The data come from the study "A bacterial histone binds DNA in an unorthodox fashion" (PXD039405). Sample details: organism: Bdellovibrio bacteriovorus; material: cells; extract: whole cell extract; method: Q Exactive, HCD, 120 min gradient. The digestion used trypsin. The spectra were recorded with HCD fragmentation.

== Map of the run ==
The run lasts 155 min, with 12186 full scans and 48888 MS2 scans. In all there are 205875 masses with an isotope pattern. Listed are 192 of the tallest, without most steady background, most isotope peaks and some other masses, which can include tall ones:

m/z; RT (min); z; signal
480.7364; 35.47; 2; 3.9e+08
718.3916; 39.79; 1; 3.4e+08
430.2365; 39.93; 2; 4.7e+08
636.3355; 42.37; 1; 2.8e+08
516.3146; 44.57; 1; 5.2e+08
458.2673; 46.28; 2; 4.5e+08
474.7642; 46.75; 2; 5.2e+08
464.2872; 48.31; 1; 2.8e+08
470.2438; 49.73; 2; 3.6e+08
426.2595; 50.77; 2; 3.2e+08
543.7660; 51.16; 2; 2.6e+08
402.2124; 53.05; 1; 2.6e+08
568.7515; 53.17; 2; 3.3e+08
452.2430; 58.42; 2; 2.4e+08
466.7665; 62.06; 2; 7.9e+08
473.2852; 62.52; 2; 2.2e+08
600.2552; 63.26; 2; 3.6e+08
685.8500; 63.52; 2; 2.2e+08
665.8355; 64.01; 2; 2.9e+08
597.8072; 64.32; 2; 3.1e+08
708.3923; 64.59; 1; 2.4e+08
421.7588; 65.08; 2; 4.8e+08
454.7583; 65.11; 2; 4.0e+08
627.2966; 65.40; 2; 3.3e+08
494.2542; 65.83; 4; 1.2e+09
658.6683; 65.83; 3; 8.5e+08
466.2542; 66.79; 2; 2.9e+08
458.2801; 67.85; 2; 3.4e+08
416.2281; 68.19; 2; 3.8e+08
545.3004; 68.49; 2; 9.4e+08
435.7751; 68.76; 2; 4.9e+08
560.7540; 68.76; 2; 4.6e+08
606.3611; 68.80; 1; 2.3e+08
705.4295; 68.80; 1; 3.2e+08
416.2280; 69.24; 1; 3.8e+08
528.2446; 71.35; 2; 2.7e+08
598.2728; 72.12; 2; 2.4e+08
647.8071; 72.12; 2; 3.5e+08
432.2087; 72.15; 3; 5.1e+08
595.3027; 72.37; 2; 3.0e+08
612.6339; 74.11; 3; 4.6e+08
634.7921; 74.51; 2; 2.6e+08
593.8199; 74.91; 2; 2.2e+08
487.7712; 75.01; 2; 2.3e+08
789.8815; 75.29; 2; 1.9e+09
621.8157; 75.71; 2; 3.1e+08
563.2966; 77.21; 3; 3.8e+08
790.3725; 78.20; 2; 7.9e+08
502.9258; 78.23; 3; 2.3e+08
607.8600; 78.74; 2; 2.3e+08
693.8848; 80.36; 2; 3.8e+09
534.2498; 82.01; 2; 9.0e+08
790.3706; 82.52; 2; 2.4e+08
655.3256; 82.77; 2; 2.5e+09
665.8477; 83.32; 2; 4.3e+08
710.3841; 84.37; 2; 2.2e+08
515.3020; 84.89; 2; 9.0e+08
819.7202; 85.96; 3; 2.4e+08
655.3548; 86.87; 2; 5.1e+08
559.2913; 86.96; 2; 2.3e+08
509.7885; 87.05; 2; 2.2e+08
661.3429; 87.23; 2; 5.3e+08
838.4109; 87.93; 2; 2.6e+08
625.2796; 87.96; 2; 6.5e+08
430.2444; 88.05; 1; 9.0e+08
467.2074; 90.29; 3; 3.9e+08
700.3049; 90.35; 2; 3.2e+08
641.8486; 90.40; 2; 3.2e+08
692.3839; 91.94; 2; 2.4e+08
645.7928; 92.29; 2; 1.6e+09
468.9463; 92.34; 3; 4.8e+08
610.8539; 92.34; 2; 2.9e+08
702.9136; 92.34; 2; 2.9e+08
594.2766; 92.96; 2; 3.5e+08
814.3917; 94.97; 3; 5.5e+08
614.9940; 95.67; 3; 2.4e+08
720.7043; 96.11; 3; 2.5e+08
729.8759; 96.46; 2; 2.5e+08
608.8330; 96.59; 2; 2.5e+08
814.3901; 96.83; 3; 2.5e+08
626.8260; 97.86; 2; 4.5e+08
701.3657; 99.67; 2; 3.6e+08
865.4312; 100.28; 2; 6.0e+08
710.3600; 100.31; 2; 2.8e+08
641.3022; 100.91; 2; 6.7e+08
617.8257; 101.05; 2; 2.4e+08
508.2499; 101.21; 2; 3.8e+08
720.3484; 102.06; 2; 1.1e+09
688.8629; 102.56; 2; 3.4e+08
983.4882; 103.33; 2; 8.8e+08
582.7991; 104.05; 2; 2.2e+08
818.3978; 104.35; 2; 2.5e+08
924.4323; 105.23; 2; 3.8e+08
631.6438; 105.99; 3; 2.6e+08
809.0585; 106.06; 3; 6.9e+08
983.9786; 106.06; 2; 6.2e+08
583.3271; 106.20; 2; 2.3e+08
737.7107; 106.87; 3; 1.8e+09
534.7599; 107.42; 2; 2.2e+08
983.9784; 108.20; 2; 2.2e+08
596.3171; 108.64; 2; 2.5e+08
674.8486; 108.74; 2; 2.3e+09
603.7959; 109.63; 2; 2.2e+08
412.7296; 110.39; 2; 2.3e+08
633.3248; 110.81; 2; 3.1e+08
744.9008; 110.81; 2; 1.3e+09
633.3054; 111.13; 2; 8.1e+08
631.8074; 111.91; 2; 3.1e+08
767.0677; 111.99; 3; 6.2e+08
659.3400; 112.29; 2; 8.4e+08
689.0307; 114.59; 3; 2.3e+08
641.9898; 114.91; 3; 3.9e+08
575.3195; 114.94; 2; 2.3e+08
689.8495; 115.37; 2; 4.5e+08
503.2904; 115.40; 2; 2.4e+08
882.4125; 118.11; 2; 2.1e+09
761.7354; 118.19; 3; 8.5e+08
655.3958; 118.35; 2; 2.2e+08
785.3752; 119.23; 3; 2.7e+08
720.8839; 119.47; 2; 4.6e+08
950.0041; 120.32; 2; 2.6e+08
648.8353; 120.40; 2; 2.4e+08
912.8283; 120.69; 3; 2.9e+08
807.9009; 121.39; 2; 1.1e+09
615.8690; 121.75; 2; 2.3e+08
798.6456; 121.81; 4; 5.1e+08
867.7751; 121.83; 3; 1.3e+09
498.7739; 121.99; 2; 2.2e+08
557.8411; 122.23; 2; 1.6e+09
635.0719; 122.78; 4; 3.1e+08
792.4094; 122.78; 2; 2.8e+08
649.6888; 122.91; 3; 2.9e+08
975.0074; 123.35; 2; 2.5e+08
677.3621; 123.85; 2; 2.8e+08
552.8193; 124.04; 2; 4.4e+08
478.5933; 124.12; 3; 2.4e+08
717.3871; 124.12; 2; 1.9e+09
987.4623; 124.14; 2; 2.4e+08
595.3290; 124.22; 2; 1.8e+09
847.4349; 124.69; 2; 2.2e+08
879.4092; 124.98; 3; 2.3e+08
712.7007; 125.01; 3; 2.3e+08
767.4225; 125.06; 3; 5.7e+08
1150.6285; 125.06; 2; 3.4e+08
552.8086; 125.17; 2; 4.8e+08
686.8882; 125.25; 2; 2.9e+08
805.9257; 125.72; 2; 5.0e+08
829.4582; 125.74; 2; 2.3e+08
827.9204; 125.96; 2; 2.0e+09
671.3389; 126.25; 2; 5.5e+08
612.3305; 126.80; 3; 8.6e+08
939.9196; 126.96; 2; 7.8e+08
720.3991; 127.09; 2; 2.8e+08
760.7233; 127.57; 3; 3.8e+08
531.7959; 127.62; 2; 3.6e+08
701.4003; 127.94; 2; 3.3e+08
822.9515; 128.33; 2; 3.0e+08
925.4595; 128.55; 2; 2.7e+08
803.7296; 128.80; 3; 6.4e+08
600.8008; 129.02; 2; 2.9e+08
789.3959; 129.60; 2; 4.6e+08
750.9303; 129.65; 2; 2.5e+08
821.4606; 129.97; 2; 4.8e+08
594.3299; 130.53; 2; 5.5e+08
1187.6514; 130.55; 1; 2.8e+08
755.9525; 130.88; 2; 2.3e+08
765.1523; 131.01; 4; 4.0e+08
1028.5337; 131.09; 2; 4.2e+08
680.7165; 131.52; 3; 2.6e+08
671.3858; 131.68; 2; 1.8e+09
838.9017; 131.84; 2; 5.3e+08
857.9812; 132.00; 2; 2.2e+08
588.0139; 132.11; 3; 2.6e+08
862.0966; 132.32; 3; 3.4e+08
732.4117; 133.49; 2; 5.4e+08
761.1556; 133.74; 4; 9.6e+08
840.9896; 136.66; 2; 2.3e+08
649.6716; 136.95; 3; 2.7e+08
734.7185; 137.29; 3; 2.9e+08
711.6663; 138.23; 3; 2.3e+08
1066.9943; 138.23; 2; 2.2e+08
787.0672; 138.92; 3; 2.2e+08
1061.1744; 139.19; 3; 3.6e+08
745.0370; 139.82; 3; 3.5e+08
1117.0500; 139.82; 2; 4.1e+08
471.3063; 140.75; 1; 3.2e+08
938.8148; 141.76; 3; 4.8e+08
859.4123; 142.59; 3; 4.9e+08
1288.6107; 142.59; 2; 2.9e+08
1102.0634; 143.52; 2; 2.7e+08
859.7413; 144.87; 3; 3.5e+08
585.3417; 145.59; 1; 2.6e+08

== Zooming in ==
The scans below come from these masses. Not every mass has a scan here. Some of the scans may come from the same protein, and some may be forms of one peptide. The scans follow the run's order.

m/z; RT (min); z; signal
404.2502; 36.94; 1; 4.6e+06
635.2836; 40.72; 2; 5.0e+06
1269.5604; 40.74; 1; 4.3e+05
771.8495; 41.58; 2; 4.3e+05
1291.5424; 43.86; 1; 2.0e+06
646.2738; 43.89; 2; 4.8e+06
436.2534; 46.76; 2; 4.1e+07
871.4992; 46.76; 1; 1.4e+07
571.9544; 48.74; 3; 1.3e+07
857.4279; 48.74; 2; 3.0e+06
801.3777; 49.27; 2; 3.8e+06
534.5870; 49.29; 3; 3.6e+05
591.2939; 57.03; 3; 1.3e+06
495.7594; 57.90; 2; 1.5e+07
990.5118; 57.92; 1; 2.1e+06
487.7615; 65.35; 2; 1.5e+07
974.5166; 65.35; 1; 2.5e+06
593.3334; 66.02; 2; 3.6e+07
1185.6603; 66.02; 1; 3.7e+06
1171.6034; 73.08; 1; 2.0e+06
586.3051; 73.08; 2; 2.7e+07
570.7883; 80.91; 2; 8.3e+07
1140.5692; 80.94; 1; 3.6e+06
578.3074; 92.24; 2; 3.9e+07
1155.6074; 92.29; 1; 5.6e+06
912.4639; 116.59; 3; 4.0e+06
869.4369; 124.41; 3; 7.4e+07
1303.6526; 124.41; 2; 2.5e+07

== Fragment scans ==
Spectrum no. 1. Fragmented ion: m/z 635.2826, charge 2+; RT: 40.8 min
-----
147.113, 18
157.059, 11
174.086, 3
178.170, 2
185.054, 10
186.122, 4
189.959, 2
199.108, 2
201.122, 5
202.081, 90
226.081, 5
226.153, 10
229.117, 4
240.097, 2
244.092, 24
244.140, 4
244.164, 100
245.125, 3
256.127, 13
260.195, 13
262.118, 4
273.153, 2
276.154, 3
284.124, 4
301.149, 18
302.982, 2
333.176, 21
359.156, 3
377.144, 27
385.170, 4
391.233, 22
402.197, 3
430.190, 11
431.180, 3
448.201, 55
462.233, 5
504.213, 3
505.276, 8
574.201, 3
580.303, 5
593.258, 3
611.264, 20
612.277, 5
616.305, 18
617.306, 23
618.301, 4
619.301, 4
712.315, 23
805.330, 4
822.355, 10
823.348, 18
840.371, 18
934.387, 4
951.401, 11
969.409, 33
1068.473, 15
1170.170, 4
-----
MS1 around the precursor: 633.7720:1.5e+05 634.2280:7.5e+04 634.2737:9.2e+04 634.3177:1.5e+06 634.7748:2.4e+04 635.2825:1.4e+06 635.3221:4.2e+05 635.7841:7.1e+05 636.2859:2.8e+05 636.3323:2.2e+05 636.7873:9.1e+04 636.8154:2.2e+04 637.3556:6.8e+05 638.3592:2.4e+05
Proposed peptide: SNVEQTYDGEK
Est. probability: 0.99
Could also be: -
Source protein: FecR protein domain-containing protein (Bd2642, Q6MJX4)
Matched peaks: b2 = 202.081, y4 = 448.201, y8 = 969.409, y6 = 712.315, y3 = 333.176, y5 = 611.264, b3 = 301.149, y7 = 840.371, y1 = 147.113, y7-17 = 823.348, y9 = 1068.473, y8-18 = 951.401, b4 = 430.190, b2-17 = 185.054, b7 = 822.355, int. VE-28 = 201.122, int. VE = 229.117, b7-17 = 805.330, b3-17 = 284.124, y5-18 = 593.258, a2 = 174.086, a4 = 402.197, y4-17 = 431.180, y2 = 276.154, int. EQT = 359.156, a3 = 273.153

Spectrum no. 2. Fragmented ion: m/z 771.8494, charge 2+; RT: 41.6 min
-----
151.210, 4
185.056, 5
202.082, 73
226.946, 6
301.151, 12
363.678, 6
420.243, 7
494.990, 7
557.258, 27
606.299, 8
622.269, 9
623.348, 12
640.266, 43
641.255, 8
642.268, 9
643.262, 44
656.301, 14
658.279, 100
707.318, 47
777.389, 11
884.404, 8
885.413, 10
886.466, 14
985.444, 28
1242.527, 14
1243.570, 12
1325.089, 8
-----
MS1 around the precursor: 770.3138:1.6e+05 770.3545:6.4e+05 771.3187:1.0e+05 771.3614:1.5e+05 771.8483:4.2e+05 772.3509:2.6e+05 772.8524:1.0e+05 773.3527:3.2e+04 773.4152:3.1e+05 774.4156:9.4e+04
Compared with scan 1, this peptide measures about 273.13 Da heavier. Recurring here: scan 1's b2 and b3. Shifted by that mass: that scan's y1 to 420.243 (y3 here), y3 to 606.299 (y5 here), y5 to 884.404 (y7 here), y6 to 985.444 (y8 here), y8 to 1242.527 (y10 here).
Proposed peptide: SNVEQTYDGEK(cm)SK
Est. probability: 0.70
Could also be: -
Source protein: FecR protein domain-containing protein (Bd2642, Q6MJX4), if the peptide is right
Matched peaks: b2 = 202.082, y8 = 985.444, y9^2 = 557.258, y10 = 1242.527, b3 = 301.151, b6-17 = 642.268, y7 = 884.404, y5 = 606.299, y3 = 420.243, b2-17 = 185.056

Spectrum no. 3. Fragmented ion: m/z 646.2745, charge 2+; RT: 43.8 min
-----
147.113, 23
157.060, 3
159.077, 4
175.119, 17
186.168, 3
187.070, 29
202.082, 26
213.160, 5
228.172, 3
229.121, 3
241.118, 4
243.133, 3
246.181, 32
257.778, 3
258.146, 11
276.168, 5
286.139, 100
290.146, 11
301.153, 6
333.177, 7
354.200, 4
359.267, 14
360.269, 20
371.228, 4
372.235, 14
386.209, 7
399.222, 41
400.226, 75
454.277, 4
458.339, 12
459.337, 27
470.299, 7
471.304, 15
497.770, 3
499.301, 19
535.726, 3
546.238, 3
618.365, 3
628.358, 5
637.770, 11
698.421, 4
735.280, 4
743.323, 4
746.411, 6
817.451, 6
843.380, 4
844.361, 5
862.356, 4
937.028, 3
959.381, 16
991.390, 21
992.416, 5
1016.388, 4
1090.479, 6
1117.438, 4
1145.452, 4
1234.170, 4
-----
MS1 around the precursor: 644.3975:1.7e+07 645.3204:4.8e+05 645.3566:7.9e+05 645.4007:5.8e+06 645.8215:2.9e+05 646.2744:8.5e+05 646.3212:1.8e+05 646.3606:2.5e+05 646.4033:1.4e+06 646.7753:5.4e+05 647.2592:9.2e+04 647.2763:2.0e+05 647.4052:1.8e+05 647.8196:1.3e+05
Relative to scan 1, this peptide measures about 21.98 Da heavier. Shared peaks include that scan's b2, b3, y1 and y3. Moved by the same mass: scan 1's y8 to 991.390, y9 to 1090.479.
Proposed peptide: SNVEQTYDGEK + a sodium ion in place of a proton (+21.982 Da) (site open)
Est. probability: 0.90
Could also be: -
Source protein: FecR protein domain-containing protein (Bd2642, Q6MJX4)
Matched peaks: b2 = 202.082, y1 = 147.113, y8 = 991.390, b8 = 959.381, y2-18 = 258.146, p-17^2 = 637.770, y3 = 333.177, b3 = 301.153, y9 = 1090.479, b7 = 844.361, b10 = 1145.452, b9 = 1016.388, a10 = 1117.438

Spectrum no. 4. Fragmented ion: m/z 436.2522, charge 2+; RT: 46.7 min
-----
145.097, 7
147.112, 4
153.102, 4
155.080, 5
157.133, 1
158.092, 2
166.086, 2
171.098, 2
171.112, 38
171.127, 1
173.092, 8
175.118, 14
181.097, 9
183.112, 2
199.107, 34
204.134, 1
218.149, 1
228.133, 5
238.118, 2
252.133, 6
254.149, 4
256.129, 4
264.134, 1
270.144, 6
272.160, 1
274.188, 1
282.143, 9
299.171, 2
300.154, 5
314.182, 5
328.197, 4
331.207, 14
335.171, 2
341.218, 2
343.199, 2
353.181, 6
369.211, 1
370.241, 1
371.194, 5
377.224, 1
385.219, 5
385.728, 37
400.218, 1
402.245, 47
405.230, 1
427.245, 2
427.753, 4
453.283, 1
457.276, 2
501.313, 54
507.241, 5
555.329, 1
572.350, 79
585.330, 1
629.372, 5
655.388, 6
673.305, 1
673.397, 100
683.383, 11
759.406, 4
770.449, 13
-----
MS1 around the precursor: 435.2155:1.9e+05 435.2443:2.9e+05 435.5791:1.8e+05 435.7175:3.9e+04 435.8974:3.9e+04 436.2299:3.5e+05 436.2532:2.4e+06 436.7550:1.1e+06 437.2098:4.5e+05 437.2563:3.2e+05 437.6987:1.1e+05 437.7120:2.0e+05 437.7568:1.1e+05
Proposed peptide: TPTAVAGVR
Est. probability: 0.99
Could also be: -
Source protein: FecR protein domain-containing protein (Bd2642, Q6MJX4)
Matched peaks: y7 = 673.397, y6 = 572.350, y5 = 501.313, y4 = 402.245, a2 = 171.112, y8^2 = 385.728, b2 = 199.107, y3 = 331.207, y1 = 175.118, y8 = 770.449, b2-18 = 181.097, b3-18 = 282.143, int. TA = 173.092, int. TA-28 = 145.097, int. PTA-18 = 252.133, b4-18 = 353.181, y7-18 = 655.388, int. PTA = 270.144, b3 = 300.154, int. TA-18 = 155.080, b4 = 371.194, y4-17 = 385.219, y3-17 = 314.182, int. VAG = 228.133, y7-18^2 = 328.197, a4 = 343.199, p-18^2 = 427.245, y1-17 = 158.092, int. AVAG = 299.171, a3 = 272.160, int. PTAV = 369.211, y2 = 274.188, y6-17 = 555.329

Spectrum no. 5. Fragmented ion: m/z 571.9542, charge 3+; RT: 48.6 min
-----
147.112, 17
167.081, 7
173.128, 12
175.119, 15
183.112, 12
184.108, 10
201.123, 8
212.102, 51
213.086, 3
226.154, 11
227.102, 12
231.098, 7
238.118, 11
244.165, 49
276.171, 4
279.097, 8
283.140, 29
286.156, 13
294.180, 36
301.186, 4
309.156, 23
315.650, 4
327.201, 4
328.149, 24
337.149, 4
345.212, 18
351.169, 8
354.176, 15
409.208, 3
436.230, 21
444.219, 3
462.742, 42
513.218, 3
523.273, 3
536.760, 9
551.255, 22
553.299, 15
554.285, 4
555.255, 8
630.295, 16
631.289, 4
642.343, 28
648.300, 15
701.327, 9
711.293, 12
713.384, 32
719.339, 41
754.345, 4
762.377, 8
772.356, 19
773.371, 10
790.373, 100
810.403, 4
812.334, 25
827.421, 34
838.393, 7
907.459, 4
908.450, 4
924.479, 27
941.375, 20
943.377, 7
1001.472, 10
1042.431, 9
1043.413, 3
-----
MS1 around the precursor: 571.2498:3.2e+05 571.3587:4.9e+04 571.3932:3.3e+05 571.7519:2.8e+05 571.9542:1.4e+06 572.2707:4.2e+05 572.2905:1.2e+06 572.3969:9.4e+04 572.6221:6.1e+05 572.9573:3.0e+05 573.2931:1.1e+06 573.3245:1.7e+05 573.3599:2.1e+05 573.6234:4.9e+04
Proposed peptide: KGEMTTAAPNAAPETPK
Est. probability: 0.99
Could also be: -
Source protein: FecR protein domain-containing protein (Bd2642, Q6MJX4)
Matched peaks: b8 = 790.373, int. PN = 212.102, y2 = 244.165, y9^2 = 462.742, b7 = 719.339, y8 = 827.421, y7 = 713.384, int. APN = 283.140, y6 = 642.343, y9 = 924.479, int. PET = 328.149, b8-18 = 772.356, y3 = 345.212, y1 = 147.112, b6-18 = 630.295, y5-18 = 553.299, int. AAPN = 354.176, b6 = 648.300, y5^2 = 286.156, int. PE = 227.102, y2-18 = 226.154, int. PN-28 = 184.108, b10 = 1001.472, b7-18 = 701.327, b11^2 = 536.760, a8 = 762.377, b7-18^2 = 351.169, int. ET = 231.098, y9-17 = 907.459, b6-18^2 = 315.650, y8-17 = 810.403, y5-17 = 554.285, y3-18 = 327.201, int. ET-18 = 213.086, b9^2 = 444.219

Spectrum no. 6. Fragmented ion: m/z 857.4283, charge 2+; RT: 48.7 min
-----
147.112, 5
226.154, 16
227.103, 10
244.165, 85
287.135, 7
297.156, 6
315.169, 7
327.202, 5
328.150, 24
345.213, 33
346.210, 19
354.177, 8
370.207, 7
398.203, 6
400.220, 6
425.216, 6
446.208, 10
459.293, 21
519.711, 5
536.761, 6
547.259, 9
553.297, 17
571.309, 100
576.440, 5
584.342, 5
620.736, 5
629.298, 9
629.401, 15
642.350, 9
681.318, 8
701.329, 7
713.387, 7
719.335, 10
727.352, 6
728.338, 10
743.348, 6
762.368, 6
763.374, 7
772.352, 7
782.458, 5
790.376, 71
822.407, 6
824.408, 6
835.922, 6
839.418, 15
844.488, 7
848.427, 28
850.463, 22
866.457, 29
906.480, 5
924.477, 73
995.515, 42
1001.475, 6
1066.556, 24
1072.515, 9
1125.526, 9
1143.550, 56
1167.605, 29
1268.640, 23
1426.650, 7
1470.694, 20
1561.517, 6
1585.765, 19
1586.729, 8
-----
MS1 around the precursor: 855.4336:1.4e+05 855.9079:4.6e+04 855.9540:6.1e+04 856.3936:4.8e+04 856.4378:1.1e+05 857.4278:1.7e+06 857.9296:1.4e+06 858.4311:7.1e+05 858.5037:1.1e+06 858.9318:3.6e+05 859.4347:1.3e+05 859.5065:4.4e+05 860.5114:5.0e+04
The same neutral mass as scan 5, at another charge and at about the same time. The peaks in common include scan 5's b10, b11^2, y1, y2, y3, y6, y7 and y9.
Proposed peptide: KGEMTTAAPNAAPETPK
Est. probability: 0.99
Could also be: -
Source protein: FecR protein domain-containing protein (Bd2642, Q6MJX4)
Matched peaks: y5 = 571.309, y2 = 244.165, y9 = 924.477, b8 = 790.376, b12 = 1143.550, y10 = 995.515, y3 = 345.213, y12 = 1167.605, p-18^2 = 848.427, int. PET = 328.150, y11 = 1066.556, y13 = 1268.640, b15 = 1470.694, y16 = 1585.765, y5-18 = 553.297, y2-18 = 226.154, b7 = 719.335, b4 = 446.208, int. PE = 227.103, b5 = 547.259, y6 = 642.350, b11 = 1072.515, b12-18 = 1125.526, int. AAPN = 354.177, y7 = 713.387, b7-18 = 701.329, b8-18 = 772.352, b3 = 315.169, b10 = 1001.475, b11^2 = 536.761, b3-18 = 297.156, y3-18 = 327.202, y9-18 = 906.480, y1 = 147.112

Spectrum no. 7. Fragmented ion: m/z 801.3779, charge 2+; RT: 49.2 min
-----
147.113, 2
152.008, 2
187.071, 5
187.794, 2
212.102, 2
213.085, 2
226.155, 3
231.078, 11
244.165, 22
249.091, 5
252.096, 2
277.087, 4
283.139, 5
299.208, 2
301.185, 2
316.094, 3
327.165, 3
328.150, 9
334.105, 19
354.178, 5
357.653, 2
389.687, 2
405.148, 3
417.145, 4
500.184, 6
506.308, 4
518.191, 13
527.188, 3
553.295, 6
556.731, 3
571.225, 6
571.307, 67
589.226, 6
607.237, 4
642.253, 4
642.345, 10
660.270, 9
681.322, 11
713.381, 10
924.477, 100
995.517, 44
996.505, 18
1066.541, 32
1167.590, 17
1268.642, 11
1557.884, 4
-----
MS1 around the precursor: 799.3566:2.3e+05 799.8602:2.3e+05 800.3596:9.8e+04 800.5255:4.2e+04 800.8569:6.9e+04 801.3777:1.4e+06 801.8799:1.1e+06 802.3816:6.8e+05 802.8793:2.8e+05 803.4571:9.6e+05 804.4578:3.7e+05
Relative to scan 5, this peptide measures about 112.10 Da lighter. The peaks in common include that scan's y1, y2, y6, y7 and y9. Moved by the same mass: scan 5's b7 to 607.237 (b6 here).
Proposed peptide: GEM(ox)TTAAPNAAPETPK
Est. probability: 0.99
Could also be: -
Source protein: FecR protein domain-containing protein (Bd2642, Q6MJX4)
Matched peaks: y9 = 924.477, y5 = 571.307, y10 = 995.517, y11 = 1066.541, y2 = 244.165, b3 = 334.105, y12 = 1167.590, b5-18 = 518.191, y13 = 1268.642, int. M(ox)T-18 = 231.078, y7 = 713.381, y6 = 642.345, int. PET = 328.150, b7-18 = 660.270, b6-18 = 589.226, y5-18 = 553.295, int. M(ox)T = 249.091, int. APN = 283.139, int. AAPN = 354.178, b2 = 187.071, b6 = 607.237, b4-18 = 417.145, int. EM(ox) = 277.087, b3-18 = 316.094, y2-18 = 226.155, int. PN = 212.102, y1 = 147.113

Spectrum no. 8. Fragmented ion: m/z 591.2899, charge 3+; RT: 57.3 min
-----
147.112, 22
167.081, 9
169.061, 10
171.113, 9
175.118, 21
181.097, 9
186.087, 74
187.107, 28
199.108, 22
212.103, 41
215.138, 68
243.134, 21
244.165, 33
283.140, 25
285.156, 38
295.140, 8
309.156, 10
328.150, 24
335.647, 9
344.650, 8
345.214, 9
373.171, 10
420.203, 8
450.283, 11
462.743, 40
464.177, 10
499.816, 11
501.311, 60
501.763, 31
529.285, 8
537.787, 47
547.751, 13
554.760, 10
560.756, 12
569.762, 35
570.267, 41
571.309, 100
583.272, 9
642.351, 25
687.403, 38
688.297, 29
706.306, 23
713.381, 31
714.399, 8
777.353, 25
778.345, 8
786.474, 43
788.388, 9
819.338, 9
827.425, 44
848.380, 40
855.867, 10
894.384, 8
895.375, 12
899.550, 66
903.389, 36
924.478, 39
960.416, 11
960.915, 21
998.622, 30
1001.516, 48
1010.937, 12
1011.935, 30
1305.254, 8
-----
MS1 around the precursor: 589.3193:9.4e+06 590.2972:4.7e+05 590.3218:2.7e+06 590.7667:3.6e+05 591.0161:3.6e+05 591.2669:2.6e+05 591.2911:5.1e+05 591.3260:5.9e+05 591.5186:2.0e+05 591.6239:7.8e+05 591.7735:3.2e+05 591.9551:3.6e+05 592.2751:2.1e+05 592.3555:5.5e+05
Relative to scan 6, the neutral mass is about 58.01 Da heavier. The peaks in common include scan 6's y1, y2, y3, y5, y6, y7 and y9. Shifted by that mass: that scan's b3 to 373.171, b8 to 848.380.
Proposed peptide: K(cm)GEMTTAAPNAAPETPK
Est. probability: 0.75
Could also be: -
Source protein: FecR protein domain-containing protein (Bd2642, Q6MJX4), if the peptide is right
Matched peaks: y5 = 571.309, y8 = 827.425, b8 = 848.380, y9^2 = 462.743, y9 = 924.478, y2 = 244.165, y7 = 713.381, b6-18 = 688.297, y6 = 642.351, int. APN = 283.140, int. PET = 328.150, b6 = 706.306, y1 = 147.112, b3 = 373.171, y3 = 345.214, b6-18^2 = 344.650

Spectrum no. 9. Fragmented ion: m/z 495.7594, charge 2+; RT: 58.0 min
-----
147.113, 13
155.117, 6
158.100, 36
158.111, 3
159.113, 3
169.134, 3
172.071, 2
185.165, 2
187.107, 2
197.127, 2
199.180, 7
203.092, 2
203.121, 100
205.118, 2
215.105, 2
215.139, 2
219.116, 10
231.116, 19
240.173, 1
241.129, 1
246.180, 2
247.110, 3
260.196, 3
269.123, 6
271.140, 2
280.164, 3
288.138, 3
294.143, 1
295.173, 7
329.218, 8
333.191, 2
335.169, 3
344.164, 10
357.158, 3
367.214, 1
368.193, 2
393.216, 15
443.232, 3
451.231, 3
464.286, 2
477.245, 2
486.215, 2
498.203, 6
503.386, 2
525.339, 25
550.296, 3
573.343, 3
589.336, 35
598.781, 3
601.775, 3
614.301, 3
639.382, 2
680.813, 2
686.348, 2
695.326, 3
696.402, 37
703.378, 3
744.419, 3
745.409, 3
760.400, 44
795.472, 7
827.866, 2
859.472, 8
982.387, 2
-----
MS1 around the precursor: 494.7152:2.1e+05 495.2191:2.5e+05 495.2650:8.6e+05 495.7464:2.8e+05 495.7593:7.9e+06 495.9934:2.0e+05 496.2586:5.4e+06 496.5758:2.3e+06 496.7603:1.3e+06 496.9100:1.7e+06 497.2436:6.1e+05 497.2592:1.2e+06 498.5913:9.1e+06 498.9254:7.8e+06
Proposed peptide: MVGNPVM(ox)VK
Est. probability: 0.99
Could also be: -
Source protein: FecR protein domain-containing protein (Bd2642, Q6MJX4)
Matched peaks: a2 = 203.121, y7 = 760.400, y7-64 = 696.402, y5 = 589.336, y5-64 = 525.339, b2 = 231.116, y3 = 393.216, y1 = 147.113, int. VM(ox)-28 = 219.116, int. PVM(ox) = 344.164, y3-64 = 329.218, y8 = 859.472, y8-64 = 795.472, y5^2 = 295.173, int. GNP = 269.123, int. PVM(ox)V = 443.232, b3 = 288.138, int. PV-28 = 169.134, y6 = 703.378, int. VM(ox) = 247.110, y2 = 246.180, int. VGNP = 368.193, y6-17 = 686.348, int. PV = 197.127, int. GN = 172.071, y6-64 = 639.382, int. VGN = 271.140

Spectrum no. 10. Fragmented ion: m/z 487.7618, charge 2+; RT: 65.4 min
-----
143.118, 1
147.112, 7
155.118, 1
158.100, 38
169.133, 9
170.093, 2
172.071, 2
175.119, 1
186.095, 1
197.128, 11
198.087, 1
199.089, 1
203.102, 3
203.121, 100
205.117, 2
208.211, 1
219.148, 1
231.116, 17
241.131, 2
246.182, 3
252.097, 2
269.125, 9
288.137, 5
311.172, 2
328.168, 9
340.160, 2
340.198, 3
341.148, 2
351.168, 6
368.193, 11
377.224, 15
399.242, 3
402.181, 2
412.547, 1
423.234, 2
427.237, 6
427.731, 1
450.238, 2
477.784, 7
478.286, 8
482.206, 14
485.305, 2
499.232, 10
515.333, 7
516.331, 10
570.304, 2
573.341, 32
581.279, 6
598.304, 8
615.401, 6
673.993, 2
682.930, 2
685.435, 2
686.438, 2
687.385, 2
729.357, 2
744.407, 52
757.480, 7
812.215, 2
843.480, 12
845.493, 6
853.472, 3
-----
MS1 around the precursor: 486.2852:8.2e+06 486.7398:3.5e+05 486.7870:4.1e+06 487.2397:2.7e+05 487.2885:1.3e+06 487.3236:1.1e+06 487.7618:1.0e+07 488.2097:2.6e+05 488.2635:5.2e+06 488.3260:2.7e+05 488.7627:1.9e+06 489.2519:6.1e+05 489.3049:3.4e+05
Compared with scan 9, the neutral mass is about 16.00 Da lighter. The peaks in common include that scan's b2, b3, y1 and y2. Shifted by that mass: scan 9's y3 to 377.224, y5 to 573.341, y6 to 687.385, y7 to 744.407, y8 to 843.480.
Proposed peptide: MVGNPVMVK
Est. probability: 0.99
Could also be: -
Source protein: FecR protein domain-containing protein (Bd2642, Q6MJX4)
Matched peaks: a2 = 203.121, y7 = 744.407, y5 = 573.341, b2 = 231.116, y3 = 377.224, b5-17 = 482.206, y8 = 843.480, int. VGNP = 368.193, int. PV = 197.128, b5 = 499.232, int. PVM = 328.168, int. PV-28 = 169.133, int. GNP = 269.125, b6 = 598.304, y1 = 147.112, b6-17 = 581.279, int. PVMV = 427.237, b3 = 288.137, y2 = 246.182, int. NPV = 311.172, b4 = 402.181, y6 = 687.385, a6 = 570.304, int. GN = 172.071

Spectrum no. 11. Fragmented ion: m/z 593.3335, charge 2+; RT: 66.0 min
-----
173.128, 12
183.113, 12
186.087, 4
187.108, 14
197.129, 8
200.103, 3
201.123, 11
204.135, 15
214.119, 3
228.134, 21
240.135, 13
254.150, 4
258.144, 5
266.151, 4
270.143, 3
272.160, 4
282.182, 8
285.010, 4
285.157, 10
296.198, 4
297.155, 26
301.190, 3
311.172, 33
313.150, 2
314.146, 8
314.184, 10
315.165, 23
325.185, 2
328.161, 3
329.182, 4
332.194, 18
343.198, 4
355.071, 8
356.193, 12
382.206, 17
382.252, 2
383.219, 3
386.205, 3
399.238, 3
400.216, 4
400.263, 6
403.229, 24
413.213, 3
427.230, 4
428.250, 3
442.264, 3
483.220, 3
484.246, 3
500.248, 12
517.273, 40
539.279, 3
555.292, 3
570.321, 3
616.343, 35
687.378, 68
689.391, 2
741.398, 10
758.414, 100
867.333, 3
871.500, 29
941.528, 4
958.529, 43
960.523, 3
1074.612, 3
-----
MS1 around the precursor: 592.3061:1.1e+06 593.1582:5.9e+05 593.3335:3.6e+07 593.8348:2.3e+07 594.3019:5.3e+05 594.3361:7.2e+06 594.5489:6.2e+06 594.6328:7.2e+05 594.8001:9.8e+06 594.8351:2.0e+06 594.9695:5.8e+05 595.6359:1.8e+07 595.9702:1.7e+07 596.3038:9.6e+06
Proposed peptide: GAVSLAAVNAQGK
Est. probability: 0.99
Could also be: -
Source protein: FecR protein domain-containing protein (Bd2642, Q6MJX4)
Matched peaks: y8 = 758.414, y7 = 687.378, y10 = 958.529, y5 = 517.273, y6 = 616.343, y9 = 871.500, b4-18 = 297.155, y4 = 403.229, b4 = 315.165, b3 = 228.134, y3 = 332.194, y2 = 204.135, y2-17 = 187.108, int. AVS-18 = 240.135, y5-17 = 500.248, int. AAVN = 356.193, int. SL-28 = 173.128, int. SL-18 = 183.113, int. SL = 201.123, y3-18 = 314.184, int. AVN = 285.157, int. NAQ = 314.146, int. AVS = 258.144, int. SLA = 272.160, int. SLA-18 = 254.150, int. SLAA = 343.198, int. NA = 186.087, y4-17 = 386.205, b7 = 570.321, b5 = 428.250, int. VN = 214.119, int. AQ = 200.103, int. VNAQ = 413.213

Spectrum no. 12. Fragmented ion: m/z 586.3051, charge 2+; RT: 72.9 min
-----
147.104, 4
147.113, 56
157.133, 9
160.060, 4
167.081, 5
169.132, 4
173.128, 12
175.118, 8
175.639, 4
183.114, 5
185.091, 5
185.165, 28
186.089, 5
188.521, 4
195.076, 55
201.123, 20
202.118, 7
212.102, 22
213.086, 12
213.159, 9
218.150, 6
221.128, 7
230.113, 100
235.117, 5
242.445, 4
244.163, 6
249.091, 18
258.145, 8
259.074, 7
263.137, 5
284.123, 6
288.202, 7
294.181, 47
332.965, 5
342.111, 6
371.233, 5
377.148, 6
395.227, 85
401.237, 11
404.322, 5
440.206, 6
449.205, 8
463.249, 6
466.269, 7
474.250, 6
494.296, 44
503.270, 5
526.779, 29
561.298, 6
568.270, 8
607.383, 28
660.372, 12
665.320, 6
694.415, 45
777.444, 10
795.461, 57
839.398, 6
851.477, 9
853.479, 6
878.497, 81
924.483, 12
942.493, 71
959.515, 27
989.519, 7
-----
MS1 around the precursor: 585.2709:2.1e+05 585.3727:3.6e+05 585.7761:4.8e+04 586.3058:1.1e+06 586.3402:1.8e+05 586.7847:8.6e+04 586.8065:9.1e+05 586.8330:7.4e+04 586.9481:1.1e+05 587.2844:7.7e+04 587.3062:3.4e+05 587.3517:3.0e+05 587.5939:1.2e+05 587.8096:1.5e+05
Proposed peptide: TQM(ox)TSIVTFK
Est. probability: 0.99
Could also be: -
Source protein: FecR protein domain-containing protein (Bd2642, Q6MJX4)
Matched peaks: b2 = 230.113, y3 = 395.227, y8-64 = 878.497, y8 = 942.493, y7 = 795.461, y1 = 147.113, y2 = 294.181, y6 = 694.415, y4 = 494.296, y9-18^2 = 526.779, int. IV-28 = 185.165, y5 = 607.383, b2-18 = 212.102, int. SI = 201.123, int. M(ox)T = 249.091, b2-17 = 213.086, int. SI-28 = 173.128, y8-18 = 924.483, int. TSIV = 401.237, y7-18 = 777.444, int. IV = 213.159, int. M(ox)TSI = 449.205, a2 = 202.118, b3 = 377.148, int. SI-18 = 183.114

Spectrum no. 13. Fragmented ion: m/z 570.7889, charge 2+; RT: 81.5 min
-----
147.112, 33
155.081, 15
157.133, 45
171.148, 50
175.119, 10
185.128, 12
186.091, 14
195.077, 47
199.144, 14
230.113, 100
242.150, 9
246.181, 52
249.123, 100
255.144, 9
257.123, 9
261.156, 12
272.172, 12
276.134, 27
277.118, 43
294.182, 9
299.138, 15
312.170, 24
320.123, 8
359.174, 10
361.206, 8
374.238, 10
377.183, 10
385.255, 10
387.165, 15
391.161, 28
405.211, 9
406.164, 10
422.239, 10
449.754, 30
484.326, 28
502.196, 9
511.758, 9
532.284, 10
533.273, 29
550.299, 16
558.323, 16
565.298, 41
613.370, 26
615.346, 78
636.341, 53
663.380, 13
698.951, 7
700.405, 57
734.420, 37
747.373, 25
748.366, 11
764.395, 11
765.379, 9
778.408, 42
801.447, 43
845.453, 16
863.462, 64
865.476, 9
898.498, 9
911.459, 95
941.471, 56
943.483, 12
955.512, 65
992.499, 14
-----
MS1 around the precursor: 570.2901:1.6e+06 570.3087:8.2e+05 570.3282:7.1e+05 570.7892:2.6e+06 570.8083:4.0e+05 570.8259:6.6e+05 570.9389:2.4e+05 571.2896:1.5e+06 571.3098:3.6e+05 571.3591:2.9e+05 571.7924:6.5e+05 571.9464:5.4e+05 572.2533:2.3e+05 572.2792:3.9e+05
Proposed peptide: TQFQAGFDVK
Est. probability: 0.95
Could also be: -
Source protein: FecR protein domain-containing protein (Bd2642, Q6MJX4)
Matched peaks: b2 = 230.113, y8 = 911.459, y6 = 636.341, y2 = 246.181, y5 = 565.298, y1 = 147.112, int. AGFD = 391.161, int. AGF = 276.134, y7-17 = 747.373, y7 = 764.395, b3 = 377.183, b3-18 = 359.174, y9-17^2 = 511.758, int. QAG = 257.123, y3 = 361.206, int. GFD = 320.123
Probably co-isolated: FEEAIQQFK [z=2] - b2 = 277.118, y2 = 294.182, y3 = 422.239, y4 = 550.299, y5 = 663.380, y6 = 734.420, y7 = 863.462, y8 = 992.499

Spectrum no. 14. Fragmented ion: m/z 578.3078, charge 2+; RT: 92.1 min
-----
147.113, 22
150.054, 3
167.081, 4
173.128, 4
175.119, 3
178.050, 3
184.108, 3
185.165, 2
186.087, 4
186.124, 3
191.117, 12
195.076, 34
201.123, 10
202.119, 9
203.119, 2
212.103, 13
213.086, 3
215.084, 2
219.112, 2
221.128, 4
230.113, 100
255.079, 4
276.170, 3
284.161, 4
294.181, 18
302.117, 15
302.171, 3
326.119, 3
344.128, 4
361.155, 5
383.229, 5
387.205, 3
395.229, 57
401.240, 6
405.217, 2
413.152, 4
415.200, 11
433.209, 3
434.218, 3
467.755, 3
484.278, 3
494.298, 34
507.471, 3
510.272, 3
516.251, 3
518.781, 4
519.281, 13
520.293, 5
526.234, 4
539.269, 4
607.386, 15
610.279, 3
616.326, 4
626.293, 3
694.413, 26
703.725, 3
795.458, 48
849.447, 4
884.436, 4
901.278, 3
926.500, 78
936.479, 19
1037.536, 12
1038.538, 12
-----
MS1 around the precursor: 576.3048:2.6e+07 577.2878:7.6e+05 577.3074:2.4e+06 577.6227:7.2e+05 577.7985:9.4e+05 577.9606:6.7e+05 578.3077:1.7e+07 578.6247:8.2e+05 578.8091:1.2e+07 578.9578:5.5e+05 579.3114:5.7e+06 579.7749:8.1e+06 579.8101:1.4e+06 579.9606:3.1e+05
Compared with scan 12, this peptide measures about 15.99 Da lighter. Shared peaks include that scan's b2, y1, y2, y3, y4, y5, y6 and y7. Shifted by that mass: that scan's b3 to 361.155, y8 to 926.500.
Proposed peptide: TQMTSIVTFK
Est. probability: 0.99
Could also be: -
Source protein: FecR protein domain-containing protein (Bd2642, Q6MJX4)
Matched peaks: b2 = 230.113, y8 = 926.500, y3 = 395.229, y7 = 795.458, y4 = 494.298, y6 = 694.413, y1 = 147.113, y2 = 294.181, y5 = 607.386, b2-18 = 212.103, y9-17 iso1 = 1038.538, y9-17 = 1037.536, int. SI = 201.123, a2 = 202.119, int. TSIV = 401.240, b3 = 361.155, y9-18^2 = 518.781, int. SI-28 = 173.128, b3-17 = 344.128, int. TSI-18 = 284.161, int. TSI = 302.171, int. MTSI = 433.209, y2-18 = 276.170, b2-17 = 213.086

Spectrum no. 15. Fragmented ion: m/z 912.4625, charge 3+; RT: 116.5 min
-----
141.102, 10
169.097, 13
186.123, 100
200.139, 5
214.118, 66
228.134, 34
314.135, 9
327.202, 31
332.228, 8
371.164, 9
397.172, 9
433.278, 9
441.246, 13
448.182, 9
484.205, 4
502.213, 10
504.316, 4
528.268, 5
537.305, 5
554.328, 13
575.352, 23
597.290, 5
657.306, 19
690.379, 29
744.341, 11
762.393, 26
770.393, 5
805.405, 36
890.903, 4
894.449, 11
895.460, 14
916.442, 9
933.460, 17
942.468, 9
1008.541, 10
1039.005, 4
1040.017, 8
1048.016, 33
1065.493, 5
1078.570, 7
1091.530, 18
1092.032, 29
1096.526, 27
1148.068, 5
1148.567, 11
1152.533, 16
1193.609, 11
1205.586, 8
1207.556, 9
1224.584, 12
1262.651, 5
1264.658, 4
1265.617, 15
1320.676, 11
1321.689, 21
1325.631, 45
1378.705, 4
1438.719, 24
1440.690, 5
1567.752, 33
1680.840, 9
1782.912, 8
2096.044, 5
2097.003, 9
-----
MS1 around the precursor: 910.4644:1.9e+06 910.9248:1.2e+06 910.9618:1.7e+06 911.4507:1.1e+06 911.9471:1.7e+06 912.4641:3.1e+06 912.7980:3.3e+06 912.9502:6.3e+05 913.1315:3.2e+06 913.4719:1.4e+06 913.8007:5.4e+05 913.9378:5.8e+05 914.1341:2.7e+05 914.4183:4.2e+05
Proposed peptide: NVLNLSPDTTIEITQYQN(deam)DAATGKK
Est. probability: 0.99
Could also be: -
Source protein: FecR protein domain-containing protein (Bd2642, Q6MJX4)
Matched peaks: a2 = 186.123, b2 = 214.118, y12 = 1325.631, y8 = 805.405, int. LN = 228.134, y14 = 1567.752, y19^2 = 1048.016, b3 = 327.202, y7 = 690.379, y20^2 iso1 = 1092.032, y10 = 1096.526, y13 = 1438.719, y6 = 575.352, int. PDTTIE = 657.306, y20^2 = 1091.530, y9 = 933.460, b5 = 554.328, b4 = 441.246, y11 = 1224.584, y21^2 iso1 = 1148.567, y9-17 = 916.442, int. PDT = 314.135, y4 = 433.278, y15 = 1680.840, y11-17 = 1207.556, y3 = 332.228, int. PDTTI = 528.268, int. LN-28 = 200.139, b5-17 = 537.305, y21^2 = 1148.068, y19-18^2 = 1039.005, y5 = 504.316

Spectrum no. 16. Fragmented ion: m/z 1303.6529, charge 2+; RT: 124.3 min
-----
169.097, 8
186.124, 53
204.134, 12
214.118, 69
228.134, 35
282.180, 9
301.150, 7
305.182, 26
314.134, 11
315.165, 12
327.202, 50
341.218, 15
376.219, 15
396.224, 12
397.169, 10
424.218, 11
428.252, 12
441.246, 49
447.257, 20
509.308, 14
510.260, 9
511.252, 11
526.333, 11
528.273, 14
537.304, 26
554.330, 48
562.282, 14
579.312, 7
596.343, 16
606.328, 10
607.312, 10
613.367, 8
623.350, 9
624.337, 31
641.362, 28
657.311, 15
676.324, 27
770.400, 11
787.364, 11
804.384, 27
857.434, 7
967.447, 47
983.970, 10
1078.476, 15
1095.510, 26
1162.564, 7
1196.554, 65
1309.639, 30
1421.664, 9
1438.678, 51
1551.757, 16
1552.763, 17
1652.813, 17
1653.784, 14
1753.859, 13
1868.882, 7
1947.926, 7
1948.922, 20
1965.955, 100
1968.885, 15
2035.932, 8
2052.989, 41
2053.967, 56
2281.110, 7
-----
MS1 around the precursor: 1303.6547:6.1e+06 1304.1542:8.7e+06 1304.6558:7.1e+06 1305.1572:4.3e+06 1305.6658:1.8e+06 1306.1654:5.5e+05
Relative to scan 15, this peptide measures about 129.07 Da lighter. Shared peaks include scan 15's b2, b3, b4 and b5. Moved by the same mass: that scan's y8 to 676.324 (y7 here), y9 to 804.384 (y8 here), y10 to 967.447 (y9 here), y11 to 1095.510 (y10 here), y12 to 1196.554 (y11 here).
Proposed peptide: NVLNLSPDTTIEITQYQNDAATGK
Est. probability: 0.99
Could also be: -
Source protein: FecR protein domain-containing protein (Bd2642, Q6MJX4)
Matched peaks: y18 = 1965.955, b2 = 214.118, y11 = 1196.554, a2 = 186.124, y13 = 1438.678, b3 = 327.202, b4 = 441.246, b5 = 554.330, y9 = 967.447, int. LN = 228.134, b6-17 = 624.337, y12 = 1309.639, b6 = 641.362, y8 = 804.384, y7 = 676.324, b5-17 = 537.304, y3 = 305.182, y10 = 1095.510, y18-17 = 1948.922, y5 = 447.257, y15 = 1652.813, y14 iso1 = 1552.763, y14 = 1551.757, y4 = 376.219, int. PDTTIE = 657.311, int. LNL = 341.218, y10-17 = 1078.476, y6 = 562.282, y16 = 1753.859, int. NLS = 315.165, int. LNLS = 428.252, y2 = 204.134, a5 = 526.333, y8-17 = 787.364, int. PDT = 314.134, b4-17 = 424.218, b6-18 = 623.350, y13-17 = 1421.664, y19-17 = 2035.932, a6 = 613.367, y17 = 1868.882, y18-18 = 1947.926, int. AATG = 301.150

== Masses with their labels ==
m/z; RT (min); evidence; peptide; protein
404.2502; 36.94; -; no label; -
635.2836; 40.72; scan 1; SNVEQTYDGEK; FecR protein domain-containing protein (Q6MJX4)
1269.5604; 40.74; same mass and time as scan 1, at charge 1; SNVEQTYDGEK; FecR protein domain-containing protein (Q6MJX4)
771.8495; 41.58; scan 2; SNVEQTYDGEK(cm)SK (uncertain); FecR protein domain-containing protein (Q6MJX4), if the peptide is right
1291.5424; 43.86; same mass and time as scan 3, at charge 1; SNVEQTYDGEK and a sodium ion in place of a proton (+21.982 Da), position not fixed by the fragments; FecR protein domain-containing protein (Q6MJX4)
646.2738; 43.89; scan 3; SNVEQTYDGEK + a sodium ion in place of a proton (+21.982 Da) (site open); FecR protein domain-containing protein (Q6MJX4)
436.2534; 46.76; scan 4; TPTAVAGVR; FecR protein domain-containing protein (Q6MJX4)
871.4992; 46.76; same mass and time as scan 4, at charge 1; TPTAVAGVR; FecR protein domain-containing protein (Q6MJX4)
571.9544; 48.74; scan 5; KGEMTTAAPNAAPETPK; FecR protein domain-containing protein (Q6MJX4)
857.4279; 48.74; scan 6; KGEMTTAAPNAAPETPK; FecR protein domain-containing protein (Q6MJX4)
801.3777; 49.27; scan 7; GEM(ox)TTAAPNAAPETPK; FecR protein domain-containing protein (Q6MJX4)
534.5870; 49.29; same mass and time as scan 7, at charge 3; GEM(ox)TTAAPNAAPETPK; FecR protein domain-containing protein (Q6MJX4)
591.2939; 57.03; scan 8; K(cm)GEMTTAAPNAAPETPK (uncertain); FecR protein domain-containing protein (Q6MJX4), if the peptide is right
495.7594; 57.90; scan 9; MVGNPVM(ox)VK; FecR protein domain-containing protein (Q6MJX4)
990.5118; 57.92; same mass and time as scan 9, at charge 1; MVGNPVM(ox)VK; FecR protein domain-containing protein (Q6MJX4)
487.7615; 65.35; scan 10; MVGNPVMVK; FecR protein domain-containing protein (Q6MJX4)
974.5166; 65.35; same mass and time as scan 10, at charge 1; MVGNPVMVK; FecR protein domain-containing protein (Q6MJX4)
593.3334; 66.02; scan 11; GAVSLAAVNAQGK; FecR protein domain-containing protein (Q6MJX4)
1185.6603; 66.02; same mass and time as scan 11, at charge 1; GAVSLAAVNAQGK; FecR protein domain-containing protein (Q6MJX4)
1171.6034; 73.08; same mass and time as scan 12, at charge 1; TQM(ox)TSIVTFK; FecR protein domain-containing protein (Q6MJX4)
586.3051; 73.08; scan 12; TQM(ox)TSIVTFK; FecR protein domain-containing protein (Q6MJX4)
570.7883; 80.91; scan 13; TQFQAGFDVK; FecR protein domain-containing protein (Q6MJX4)
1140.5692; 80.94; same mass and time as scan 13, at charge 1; TQFQAGFDVK; FecR protein domain-containing protein (Q6MJX4)
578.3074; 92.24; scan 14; TQMTSIVTFK; FecR protein domain-containing protein (Q6MJX4)
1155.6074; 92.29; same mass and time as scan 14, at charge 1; TQMTSIVTFK; FecR protein domain-containing protein (Q6MJX4)
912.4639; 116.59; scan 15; NVLNLSPDTTIEITQYQN(deam)DAATGKK; FecR protein domain-containing protein (Q6MJX4)
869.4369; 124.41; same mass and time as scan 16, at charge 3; NVLNLSPDTTIEITQYQNDAATGK; FecR protein domain-containing protein (Q6MJX4)
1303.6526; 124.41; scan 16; NVLNLSPDTTIEITQYQNDAATGK; FecR protein domain-containing protein (Q6MJX4)

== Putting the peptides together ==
- Scans 1, 3, 4, 5, 6, 7, 9, 10, 11, 12, 13, 14, 15 and 16: 10 peptides of FecR protein domain-containing protein (Bd2642, Q6MJX4). These scans cover residues 72-96, 109-119, 126-134 and 136-194 of its 305 residues. Scans 2 and 8 may belong here too.